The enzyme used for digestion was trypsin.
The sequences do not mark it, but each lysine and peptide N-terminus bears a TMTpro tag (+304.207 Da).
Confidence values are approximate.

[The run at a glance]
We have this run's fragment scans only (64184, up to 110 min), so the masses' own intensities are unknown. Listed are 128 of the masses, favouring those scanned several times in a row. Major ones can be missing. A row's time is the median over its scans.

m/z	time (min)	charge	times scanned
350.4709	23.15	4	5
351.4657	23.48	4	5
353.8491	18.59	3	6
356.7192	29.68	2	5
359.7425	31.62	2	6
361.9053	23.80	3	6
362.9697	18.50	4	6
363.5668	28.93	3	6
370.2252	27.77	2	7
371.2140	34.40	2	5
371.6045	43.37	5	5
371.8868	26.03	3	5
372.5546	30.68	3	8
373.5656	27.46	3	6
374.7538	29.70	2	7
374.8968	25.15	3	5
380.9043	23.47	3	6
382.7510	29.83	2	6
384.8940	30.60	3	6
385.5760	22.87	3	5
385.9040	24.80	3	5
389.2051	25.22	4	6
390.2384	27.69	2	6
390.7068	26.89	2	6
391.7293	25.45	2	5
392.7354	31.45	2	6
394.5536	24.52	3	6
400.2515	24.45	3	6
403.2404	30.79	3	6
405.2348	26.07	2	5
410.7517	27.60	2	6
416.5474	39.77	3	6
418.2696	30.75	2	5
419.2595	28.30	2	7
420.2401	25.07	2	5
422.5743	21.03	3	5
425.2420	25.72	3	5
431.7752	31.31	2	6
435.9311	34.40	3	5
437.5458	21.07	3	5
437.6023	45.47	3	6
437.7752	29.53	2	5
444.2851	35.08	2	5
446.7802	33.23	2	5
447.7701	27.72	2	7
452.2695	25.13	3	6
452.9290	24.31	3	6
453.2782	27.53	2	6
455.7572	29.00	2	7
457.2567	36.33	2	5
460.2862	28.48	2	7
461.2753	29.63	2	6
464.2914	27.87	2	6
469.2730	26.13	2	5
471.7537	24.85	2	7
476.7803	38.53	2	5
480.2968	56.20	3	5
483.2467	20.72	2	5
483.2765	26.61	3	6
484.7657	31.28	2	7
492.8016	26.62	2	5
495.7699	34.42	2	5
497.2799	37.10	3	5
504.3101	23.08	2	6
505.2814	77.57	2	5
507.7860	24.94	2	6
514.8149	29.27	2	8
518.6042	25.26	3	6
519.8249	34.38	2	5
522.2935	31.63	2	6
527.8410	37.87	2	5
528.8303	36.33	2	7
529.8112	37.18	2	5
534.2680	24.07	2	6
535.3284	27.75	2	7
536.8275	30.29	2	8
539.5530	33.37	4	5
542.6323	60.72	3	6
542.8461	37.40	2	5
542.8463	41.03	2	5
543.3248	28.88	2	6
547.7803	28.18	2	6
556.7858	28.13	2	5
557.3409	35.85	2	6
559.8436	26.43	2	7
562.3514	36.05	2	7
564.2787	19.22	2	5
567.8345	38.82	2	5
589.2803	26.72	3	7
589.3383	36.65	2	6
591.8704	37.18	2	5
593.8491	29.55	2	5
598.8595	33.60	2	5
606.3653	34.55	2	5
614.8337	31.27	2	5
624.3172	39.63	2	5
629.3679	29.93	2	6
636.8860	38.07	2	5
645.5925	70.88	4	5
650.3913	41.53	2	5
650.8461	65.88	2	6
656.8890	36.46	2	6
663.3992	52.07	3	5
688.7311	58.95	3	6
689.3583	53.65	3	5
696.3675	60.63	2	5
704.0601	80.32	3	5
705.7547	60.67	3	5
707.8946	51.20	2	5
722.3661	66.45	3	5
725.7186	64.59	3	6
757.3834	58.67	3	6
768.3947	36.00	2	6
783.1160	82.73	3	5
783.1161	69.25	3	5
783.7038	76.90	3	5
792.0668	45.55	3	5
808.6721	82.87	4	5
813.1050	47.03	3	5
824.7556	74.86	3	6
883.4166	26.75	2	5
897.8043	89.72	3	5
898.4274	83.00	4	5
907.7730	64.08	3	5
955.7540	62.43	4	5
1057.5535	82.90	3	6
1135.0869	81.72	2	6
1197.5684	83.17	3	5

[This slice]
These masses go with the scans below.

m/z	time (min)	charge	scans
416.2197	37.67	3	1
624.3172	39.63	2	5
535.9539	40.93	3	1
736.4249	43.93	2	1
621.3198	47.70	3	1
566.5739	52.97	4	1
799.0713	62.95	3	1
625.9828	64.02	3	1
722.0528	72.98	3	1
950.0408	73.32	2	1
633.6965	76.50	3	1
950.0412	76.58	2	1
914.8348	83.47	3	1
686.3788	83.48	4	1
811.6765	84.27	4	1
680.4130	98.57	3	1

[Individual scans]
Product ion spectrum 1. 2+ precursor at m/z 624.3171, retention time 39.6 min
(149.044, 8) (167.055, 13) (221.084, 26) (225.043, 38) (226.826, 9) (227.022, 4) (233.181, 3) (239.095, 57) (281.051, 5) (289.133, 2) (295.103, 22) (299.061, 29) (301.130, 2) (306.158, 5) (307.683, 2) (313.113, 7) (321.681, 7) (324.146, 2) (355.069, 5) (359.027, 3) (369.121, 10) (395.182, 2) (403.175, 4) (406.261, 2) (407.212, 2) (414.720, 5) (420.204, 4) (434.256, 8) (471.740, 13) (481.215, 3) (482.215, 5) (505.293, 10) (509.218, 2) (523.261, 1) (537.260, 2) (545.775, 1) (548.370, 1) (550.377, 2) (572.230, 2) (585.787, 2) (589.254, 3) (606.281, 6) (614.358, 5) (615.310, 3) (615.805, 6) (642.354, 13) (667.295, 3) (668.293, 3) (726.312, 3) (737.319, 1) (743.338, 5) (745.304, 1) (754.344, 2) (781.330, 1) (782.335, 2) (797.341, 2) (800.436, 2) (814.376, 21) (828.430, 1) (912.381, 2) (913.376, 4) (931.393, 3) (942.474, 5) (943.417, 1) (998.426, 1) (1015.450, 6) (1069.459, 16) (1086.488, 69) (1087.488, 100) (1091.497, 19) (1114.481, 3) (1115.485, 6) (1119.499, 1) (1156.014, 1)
Matched peaks: y(2)-NH3 at 289.133; y(2) at 306.158; y(3)-NH3 at 403.175; a(1) at 406.261; b(4)^2 at 414.720; y(3) at 420.204; b(1) at 434.256; b(5)^2 at 471.740; b(2) at 505.293; b(6)^2 at 537.260; y(4)-NH3 at 589.254; y(4) at 606.281; a(3) at 614.358; precursor-H2O^2 at 615.310; precursor-NH3^2 at 615.805; b(3) at 642.354; y(5)-NH3 at 726.312; y(5) at 743.338; a(4) at 800.436; y(6) at 814.376; b(4) at 828.430; b(5) at 942.474
Suggested sequence: Q[Deamidated]AHWNMR, 0.99

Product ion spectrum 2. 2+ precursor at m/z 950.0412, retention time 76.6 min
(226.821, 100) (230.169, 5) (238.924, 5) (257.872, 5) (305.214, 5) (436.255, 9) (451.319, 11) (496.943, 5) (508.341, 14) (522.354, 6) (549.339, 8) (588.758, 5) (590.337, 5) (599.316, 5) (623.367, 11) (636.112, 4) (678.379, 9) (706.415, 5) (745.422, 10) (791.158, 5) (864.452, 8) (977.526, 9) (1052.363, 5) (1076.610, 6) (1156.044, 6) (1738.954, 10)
Matched peaks: tag ion at 305.214; b(1) at 436.255; y(1) at 451.319; y(2) at 508.341; b(2) at 549.339; y(3) at 623.367; b(3) at 678.379; b(5) at 864.452; b(6) at 977.526; b(7) at 1076.610
Suggested sequence: MIEEGLVTVN[Deamidated]GK, 0.90

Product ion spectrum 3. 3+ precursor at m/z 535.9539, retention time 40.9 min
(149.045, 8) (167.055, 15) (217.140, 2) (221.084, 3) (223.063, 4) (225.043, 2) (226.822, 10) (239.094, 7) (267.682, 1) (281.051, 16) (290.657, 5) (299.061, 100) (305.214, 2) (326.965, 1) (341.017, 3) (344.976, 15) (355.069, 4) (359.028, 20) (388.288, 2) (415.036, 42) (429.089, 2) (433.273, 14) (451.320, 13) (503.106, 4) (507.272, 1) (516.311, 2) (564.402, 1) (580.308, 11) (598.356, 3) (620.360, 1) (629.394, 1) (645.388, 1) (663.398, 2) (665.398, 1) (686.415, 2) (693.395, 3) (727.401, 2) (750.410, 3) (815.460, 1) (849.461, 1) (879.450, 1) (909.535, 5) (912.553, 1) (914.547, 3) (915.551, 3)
Matched peaks: tag ion at 305.214; b(1) at 433.273; y(1) at 451.320; b(2)-CH4SO at 516.311; b(2) at 580.308; y(2) at 598.356; b(3)-CH4SO at 629.394; y(3)-CH4SO at 663.398; a(3) at 665.398; b(4)-CH4SO at 686.415; b(3) at 693.395; y(3) at 727.401; b(4) at 750.410; b(5)-CH4SO at 815.460; y(5)-CH4SO at 849.461; b(5) at 879.450
Suggested sequence: QM[Oxidation]LGEEM[Oxidation]K, 0.90

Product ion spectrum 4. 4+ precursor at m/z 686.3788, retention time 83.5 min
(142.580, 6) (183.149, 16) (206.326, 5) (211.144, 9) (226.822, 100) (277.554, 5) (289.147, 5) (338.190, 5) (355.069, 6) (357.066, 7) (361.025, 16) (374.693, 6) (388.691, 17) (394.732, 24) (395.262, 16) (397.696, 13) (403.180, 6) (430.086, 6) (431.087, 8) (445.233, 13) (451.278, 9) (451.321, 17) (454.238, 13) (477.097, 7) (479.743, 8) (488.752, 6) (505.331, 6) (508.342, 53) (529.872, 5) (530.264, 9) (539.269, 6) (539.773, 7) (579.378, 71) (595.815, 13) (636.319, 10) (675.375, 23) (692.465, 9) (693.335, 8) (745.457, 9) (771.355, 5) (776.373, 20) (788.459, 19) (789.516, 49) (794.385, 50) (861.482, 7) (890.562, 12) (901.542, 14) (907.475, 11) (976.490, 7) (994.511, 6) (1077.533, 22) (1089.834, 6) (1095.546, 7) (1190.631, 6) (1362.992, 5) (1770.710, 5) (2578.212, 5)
Matched peaks: int PI-CO at 183.149; int PI at 211.144; y(5)^2 at 395.262; int SDVT at 403.180; y(1) at 451.321; y(2) at 508.342; y(3) at 579.378; b(3) at 636.319; y(4) at 692.465; b(4) at 693.335; b(5)-H2O at 776.373; y(5) at 789.516; b(5) at 794.385; y(6) at 890.562; b(6) at 907.475; b(7)-H2O at 976.490; b(7) at 994.511; b(8)-H2O at 1077.533; b(8) at 1095.546; b(9)-H2O at 1190.631
Suggested sequence: DSEGTISTILTESDVTPIAGK, 0.99

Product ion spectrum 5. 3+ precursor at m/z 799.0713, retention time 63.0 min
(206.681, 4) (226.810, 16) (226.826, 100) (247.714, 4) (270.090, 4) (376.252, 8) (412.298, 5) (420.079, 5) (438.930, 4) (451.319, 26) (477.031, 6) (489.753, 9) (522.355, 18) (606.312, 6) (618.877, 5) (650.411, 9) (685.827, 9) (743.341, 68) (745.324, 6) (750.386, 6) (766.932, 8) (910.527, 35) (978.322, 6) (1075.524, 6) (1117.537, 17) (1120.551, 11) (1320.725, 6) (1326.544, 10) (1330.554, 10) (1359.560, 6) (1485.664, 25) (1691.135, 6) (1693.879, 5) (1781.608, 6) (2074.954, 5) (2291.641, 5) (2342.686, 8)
Matched peaks: b(1) at 376.252; y(1) at 451.319; b(6)^2 at 489.753; y(2) at 522.355; y(3) at 650.411; b(9)^2 at 685.827; b(10)^2 at 743.341; y(5) at 910.527; b(7)-NH3 at 1075.524; b(10) at 1485.664
Suggested sequence: AAMERDNFMDPYQAK, 0.99

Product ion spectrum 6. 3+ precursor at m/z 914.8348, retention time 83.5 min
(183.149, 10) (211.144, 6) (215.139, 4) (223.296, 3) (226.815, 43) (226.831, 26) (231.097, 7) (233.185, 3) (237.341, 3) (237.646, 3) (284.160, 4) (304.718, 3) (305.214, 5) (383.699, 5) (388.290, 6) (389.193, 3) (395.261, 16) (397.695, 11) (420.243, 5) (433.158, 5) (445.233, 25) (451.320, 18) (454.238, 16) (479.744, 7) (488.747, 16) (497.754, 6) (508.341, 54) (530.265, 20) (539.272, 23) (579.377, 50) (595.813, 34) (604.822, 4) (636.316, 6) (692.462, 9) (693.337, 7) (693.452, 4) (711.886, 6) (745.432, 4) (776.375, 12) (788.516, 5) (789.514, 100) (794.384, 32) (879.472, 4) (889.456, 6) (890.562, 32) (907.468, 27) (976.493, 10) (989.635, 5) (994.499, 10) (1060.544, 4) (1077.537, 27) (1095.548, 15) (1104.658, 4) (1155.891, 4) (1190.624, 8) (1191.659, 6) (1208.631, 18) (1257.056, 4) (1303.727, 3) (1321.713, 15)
The same neutral mass as scan 4, at another charge and at about the same time. The peaks in common include that scan's b(8), y(1), y(2), y(3), y(4), y(5), y(5)^2 and y(6).
Matched peaks: int PI-CO at 183.149; int PI at 211.144; int TI at 215.139; int TE at 231.097; tag ion at 305.214; y(5)^2 at 395.261; b(1) at 420.243; int TESD at 433.158; y(1) at 451.320; y(2) at 508.341; y(3) at 579.377; b(3) at 636.316; y(4) at 692.462; b(4) at 693.337; b(5)-H2O at 776.375; y(5) at 789.514; b(5) at 794.384; a(6) at 879.472; b(6)-H2O at 889.456; y(6) at 890.562; b(6) at 907.468; b(7)-H2O at 976.493; y(7) at 989.635; b(7) at 994.499; b(8)-H2O at 1077.537; b(8) at 1095.548; y(8) at 1104.658; b(9)-H2O at 1190.624; b(9) at 1208.631; b(10) at 1321.713
Suggested sequence: DSEGTISTILTESDVTPIAGK, 0.99

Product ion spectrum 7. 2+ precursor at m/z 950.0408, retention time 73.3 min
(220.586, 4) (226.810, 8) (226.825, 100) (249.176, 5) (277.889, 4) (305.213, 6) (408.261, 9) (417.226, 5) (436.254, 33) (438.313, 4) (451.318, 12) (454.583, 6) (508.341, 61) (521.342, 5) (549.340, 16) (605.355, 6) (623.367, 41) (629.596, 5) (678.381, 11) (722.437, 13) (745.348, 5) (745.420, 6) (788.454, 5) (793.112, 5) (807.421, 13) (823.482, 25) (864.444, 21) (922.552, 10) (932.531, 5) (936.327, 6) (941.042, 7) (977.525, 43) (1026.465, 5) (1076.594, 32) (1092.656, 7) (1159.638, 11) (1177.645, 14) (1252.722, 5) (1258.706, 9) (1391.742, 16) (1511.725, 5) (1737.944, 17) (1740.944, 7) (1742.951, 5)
The same precursor as scan 2, but 3 min earlier. Recurring here: that scan's b(2), b(3), b(5), b(6), b(7), y(1), y(2) and y(3).
Matched peaks: tag ion at 305.213; a(1) at 408.261; b(1) at 436.254; y(1) at 451.318; y(2) at 508.341; a(2) at 521.342; b(2) at 549.340; y(3)-H2O at 605.355; y(3) at 623.367; b(3) at 678.381; y(4) at 722.437; b(4) at 807.421; y(5) at 823.482; b(5) at 864.444; y(6) at 922.552; precursor-H2O^2 at 941.042; b(6) at 977.525; b(7) at 1076.594; y(8) at 1092.656; b(8)-H2O at 1159.638; b(8) at 1177.645; b(9)-H2O at 1258.706; b(10) at 1391.742
Suggested sequence: MIEEGLVTVN[Deamidated]GK, 0.99

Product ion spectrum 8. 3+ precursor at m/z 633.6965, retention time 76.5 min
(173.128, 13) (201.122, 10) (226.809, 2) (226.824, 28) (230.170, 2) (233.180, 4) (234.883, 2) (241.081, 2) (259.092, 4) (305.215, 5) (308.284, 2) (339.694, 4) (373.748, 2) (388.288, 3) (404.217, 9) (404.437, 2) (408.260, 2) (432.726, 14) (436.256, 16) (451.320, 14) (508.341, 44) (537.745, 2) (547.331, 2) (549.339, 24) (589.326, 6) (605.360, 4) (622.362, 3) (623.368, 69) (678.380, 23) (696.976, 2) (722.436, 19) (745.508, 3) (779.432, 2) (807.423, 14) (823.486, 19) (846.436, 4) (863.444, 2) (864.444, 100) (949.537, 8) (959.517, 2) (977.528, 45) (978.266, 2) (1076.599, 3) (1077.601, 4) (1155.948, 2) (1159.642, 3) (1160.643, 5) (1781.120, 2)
The same neutral mass as scan 2, in a different charge state and at about the same time. The peaks in common include scan 2's b(2), b(3), b(5), b(6), b(7), y(1), y(2) and y(3).
Matched peaks: int VT-CO at 173.128; int VT at 201.122; int EE-H2O at 241.081; int EE at 259.092; tag ion at 305.215; a(1) at 408.260; b(1) at 436.256; y(1) at 451.320; y(2) at 508.341; b(2) at 549.339; y(3)-H2O at 605.360; y(3) at 623.368; b(3) at 678.380; y(4) at 722.436; a(4) at 779.432; b(4) at 807.423; y(5) at 823.486; b(5)-H2O at 846.436; b(5) at 864.444; a(6) at 949.537; b(6)-H2O at 959.517; b(6) at 977.528; b(7) at 1076.599; b(7) M+1 at 1077.601; b(8)-H2O at 1159.642
Suggested sequence: MIEEGLVTVN[Deamidated]GK, 0.99

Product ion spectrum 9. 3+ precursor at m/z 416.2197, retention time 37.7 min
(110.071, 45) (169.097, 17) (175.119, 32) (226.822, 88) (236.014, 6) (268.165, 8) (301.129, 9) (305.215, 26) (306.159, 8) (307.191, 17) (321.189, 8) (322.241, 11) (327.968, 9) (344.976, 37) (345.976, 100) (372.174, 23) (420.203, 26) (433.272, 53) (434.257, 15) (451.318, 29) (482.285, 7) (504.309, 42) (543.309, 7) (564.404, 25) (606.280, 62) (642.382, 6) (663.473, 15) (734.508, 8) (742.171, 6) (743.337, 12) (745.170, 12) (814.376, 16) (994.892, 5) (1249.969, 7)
Relative to scan 1, this peptide measures about 0.98 Da lighter. Recurring here: scan 1's y(2), y(3), y(4), y(5) and y(6). Moved by the same mass: that scan's b(1) to 433.272, b(2) to 504.309.
Matched peaks: H immonium at 110.071; y(1) at 175.119; int WN at 301.129; tag ion at 305.215; y(2) at 306.159; b(3)^2 at 321.189; y(5)^2 at 372.174; y(3) at 420.203; b(1) at 433.272; b(2) at 504.309; y(4) at 606.280; y(5) at 743.337; y(6) at 814.376
Suggested sequence: QAHWNMR, 0.99

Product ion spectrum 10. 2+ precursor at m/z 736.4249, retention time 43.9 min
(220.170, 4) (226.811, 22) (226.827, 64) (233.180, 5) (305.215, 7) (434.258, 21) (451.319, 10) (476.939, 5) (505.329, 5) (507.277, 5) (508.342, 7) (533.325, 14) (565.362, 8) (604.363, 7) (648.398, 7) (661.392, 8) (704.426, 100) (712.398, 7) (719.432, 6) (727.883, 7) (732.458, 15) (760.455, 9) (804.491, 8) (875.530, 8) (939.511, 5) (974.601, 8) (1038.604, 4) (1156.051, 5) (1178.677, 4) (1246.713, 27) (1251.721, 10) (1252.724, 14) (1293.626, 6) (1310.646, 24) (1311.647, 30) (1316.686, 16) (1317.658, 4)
Matched peaks: tag ion at 305.215; b(1) at 434.258; y(1) at 451.319; a(2) at 505.329; y(2) at 508.342; b(2) at 533.325; y(3) at 565.362; b(3) at 604.363; y(4)-CH4SO at 648.398; b(4) at 661.392; precursor-CH4SO^2 at 704.426; y(4) at 712.398; a(5) at 732.458; b(5) at 760.455; y(6)-CH4SO at 804.491; y(7)-CH4SO at 875.530; y(8)-CH4SO at 974.601; y(8) at 1038.604
Suggested sequence: EVAGVM[Oxidation]GGK, 0.99

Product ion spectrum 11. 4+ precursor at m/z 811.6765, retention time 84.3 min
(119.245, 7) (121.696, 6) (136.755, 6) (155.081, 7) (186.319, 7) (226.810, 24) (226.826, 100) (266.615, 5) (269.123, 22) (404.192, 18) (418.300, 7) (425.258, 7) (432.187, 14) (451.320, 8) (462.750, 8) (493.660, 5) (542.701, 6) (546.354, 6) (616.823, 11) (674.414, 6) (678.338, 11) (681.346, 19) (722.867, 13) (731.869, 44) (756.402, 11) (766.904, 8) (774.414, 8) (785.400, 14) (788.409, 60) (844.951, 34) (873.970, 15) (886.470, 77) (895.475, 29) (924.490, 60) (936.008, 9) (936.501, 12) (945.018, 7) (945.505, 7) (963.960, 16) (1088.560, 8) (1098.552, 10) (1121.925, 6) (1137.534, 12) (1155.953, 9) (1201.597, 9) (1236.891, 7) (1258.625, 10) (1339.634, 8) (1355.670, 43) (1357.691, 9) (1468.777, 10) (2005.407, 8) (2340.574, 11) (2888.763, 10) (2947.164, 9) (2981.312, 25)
Matched peaks: int PG at 155.081; int PGN at 269.123; int PGNY at 432.187; y(8)^2 at 462.750; b(8)^2 at 616.823; y(12)^2 at 678.338; b(9)^2 at 681.346; b(10)-H2O^2 at 722.867; b(10)^2 at 731.869; y(6) at 756.402; b(11)^2 at 788.409; b(12)^2 at 844.951; b(13)-H2O^2 at 886.470; b(13)^2 at 895.475; y(8) at 924.490; b(14)-H2O^2 at 936.008; b(14)-NH3^2 at 936.501; b(14)^2 at 945.018; y(10) at 1201.597; y(11) at 1258.625; y(12) at 1355.670
Suggested sequence: VEGEERVEETLLTVPGNYPAYYAAIR, 0.90

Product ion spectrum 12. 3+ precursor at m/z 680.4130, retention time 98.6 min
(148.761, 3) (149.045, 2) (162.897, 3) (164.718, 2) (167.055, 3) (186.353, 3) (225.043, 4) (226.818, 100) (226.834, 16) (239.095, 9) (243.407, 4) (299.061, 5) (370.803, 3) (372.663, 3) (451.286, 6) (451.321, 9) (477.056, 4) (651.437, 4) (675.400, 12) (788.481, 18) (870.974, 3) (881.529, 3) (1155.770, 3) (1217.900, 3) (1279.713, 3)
Matched peaks: y(1) at 451.321; y(3) at 651.437; b(4) at 675.400; b(5) at 788.481; y(5) at 881.529
Suggested sequence: ALDAIIASVTESLK, 0.90

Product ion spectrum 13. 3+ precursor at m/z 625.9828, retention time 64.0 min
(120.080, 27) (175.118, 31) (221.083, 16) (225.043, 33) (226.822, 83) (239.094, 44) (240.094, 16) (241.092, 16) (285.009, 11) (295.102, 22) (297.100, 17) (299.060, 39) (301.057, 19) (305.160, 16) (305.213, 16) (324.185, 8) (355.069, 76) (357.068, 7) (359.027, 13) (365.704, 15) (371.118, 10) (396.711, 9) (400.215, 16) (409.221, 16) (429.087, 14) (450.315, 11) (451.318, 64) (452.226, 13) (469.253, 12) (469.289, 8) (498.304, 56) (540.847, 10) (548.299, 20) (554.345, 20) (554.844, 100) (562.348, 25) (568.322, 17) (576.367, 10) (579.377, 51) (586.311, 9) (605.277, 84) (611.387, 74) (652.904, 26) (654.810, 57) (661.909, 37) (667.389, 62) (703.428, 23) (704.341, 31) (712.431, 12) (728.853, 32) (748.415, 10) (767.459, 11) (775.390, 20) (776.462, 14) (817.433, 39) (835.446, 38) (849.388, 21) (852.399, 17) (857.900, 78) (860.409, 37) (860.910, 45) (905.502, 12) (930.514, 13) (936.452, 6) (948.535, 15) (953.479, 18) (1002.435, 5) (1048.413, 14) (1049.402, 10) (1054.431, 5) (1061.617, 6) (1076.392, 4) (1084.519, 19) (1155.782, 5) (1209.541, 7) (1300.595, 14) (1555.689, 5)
Matched peaks: F immonium at 120.080; y(1) at 175.118; y(2)-NH3 at 305.160; tag ion at 305.213; b(4)^2 at 396.711; y(3)-NH3 at 452.226; y(3) at 469.253; y(4) at 568.322; b(8)^2 at 605.277; b(9)^2 at 654.810; y(5) at 667.389; b(10)^2 at 704.341; y(12)^2 at 728.853; b(4)-NH3 at 775.390; y(8)-NH3 at 936.452; y(8) at 953.479; y(9) at 1084.519; b(8) at 1209.541; y(11) at 1300.595
Suggested sequence: DRSEMNGDVVFFR, 0.99

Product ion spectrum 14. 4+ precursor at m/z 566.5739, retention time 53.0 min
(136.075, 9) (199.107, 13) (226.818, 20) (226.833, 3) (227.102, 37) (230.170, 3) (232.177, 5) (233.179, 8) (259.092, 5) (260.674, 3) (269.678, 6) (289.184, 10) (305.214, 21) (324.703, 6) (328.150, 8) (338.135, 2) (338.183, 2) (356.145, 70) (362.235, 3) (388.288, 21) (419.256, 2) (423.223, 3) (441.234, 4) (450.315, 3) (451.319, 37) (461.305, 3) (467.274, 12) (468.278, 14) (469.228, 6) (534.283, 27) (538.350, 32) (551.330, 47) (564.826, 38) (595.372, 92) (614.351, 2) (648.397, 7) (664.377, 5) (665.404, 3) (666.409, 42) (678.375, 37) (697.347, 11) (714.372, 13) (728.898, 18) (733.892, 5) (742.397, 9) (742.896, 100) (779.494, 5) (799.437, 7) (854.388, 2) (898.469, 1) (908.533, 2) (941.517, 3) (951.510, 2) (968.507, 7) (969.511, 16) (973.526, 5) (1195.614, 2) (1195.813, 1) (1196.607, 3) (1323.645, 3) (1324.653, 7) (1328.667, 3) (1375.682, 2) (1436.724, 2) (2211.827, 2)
Matched peaks: Y immonium at 136.075; int PE-CO at 199.107; int PE at 227.102; int EE at 259.092; y(2)-H2O^2 at 260.674; y(2)^2 at 269.678; y(3)-H2O^2 at 289.184; tag ion at 305.214; y(4)-H2O^2 at 324.703; int PEE-H2O at 338.135; int PEE at 356.145; b(1) at 362.235; b(2) at 419.256; y(1) at 451.319; int PEEI at 469.228; b(3) at 534.283; y(2) at 538.350; y(3) at 595.372; y(4)-H2O at 648.397; y(4) at 666.409; b(7)^2 at 678.375; b(4) at 697.347; b(8)-H2O^2 at 733.892; b(8)^2 at 742.896; y(5) at 779.494; b(9)^2 at 799.437; b(12)-NH3^2 at 898.469; y(6) at 908.533
Suggested sequence: GGDYKPEEIAGSK, 0.99

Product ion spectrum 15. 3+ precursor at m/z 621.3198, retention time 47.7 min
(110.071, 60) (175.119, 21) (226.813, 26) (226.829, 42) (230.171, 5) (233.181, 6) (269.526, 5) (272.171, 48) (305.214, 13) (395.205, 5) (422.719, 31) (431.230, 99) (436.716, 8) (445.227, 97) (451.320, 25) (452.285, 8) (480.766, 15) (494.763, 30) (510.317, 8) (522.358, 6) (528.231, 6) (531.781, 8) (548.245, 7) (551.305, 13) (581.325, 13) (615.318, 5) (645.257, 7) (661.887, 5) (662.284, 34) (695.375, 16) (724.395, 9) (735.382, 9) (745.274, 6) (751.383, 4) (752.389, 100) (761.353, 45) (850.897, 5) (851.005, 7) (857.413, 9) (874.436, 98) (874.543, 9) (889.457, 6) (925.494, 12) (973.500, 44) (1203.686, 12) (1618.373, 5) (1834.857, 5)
Matched peaks: H immonium at 110.071; y(1) at 175.119; tag ion at 305.214; b(5)-NH3^2 at 436.716; b(5)^2 at 445.227; b(1) at 452.285; b(6)^2 at 494.763; y(5) at 548.245; b(7)^2 at 551.305; b(2) at 581.325; precursor-H2O^3 at 615.318; y(6)-NH3 at 645.257; y(6) at 662.284; b(3) at 695.375; a(4) at 724.395; b(4) at 752.389; y(7) at 761.353; y(8)-NH3 at 857.413; y(8) at 874.436; b(5) at 889.457; y(9) at 973.500
Suggested sequence: FENGHVLVNSNGDR, 0.99

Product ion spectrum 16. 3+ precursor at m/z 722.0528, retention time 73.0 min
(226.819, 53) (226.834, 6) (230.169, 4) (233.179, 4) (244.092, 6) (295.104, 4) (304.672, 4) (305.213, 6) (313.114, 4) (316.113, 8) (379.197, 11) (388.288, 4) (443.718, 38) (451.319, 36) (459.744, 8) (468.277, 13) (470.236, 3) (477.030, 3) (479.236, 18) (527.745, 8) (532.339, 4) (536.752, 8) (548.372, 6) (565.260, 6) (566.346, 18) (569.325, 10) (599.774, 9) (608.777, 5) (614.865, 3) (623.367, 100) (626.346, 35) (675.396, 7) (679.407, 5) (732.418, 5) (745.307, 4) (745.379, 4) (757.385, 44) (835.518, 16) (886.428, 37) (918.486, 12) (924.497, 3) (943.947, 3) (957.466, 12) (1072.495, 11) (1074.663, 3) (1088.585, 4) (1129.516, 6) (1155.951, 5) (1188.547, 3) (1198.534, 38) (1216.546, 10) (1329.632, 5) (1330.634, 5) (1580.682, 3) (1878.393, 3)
Matched peaks: int ADG at 244.092; tag ion at 305.213; int EAD at 316.113; y(1) at 451.319; b(1) at 468.277; y(2) at 566.346; b(2) at 569.325; y(3) at 623.367; b(3) at 626.346; b(4) at 757.385; y(5) at 835.518; b(5) at 886.428; b(6) at 957.466; b(7) at 1072.495; b(8) at 1129.516; a(9) at 1188.547; b(9)-H2O at 1198.534; b(9) at 1216.546; b(10) at 1329.632; b(10) M+1 at 1330.634
Suggested sequence: YTGMEADGSLLVGDK, 0.99

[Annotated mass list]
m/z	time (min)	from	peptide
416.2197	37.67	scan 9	QAHWNMR
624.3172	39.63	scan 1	Q[Deamidated]AHWNMR
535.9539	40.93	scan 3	QM[Oxidation]LGEEM[Oxidation]K
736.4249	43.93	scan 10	EVAGVM[Oxidation]GGK
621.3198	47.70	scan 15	FENGHVLVNSNGDR
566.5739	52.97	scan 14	GGDYKPEEIAGSK
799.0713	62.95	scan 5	AAMERDNFMDPYQAK
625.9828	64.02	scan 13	DRSEMNGDVVFFR
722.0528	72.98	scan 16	YTGMEADGSLLVGDK
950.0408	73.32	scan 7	MIEEGLVTVN[Deamidated]GK
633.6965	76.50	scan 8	MIEEGLVTVN[Deamidated]GK
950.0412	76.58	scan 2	MIEEGLVTVN[Deamidated]GK
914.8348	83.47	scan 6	DSEGTISTILTESDVTPIAGK
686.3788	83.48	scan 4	DSEGTISTILTESDVTPIAGK
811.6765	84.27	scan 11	VEGEERVEETLLTVPGNYPAYYAAIR
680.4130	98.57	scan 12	ALDAIIASVTESLK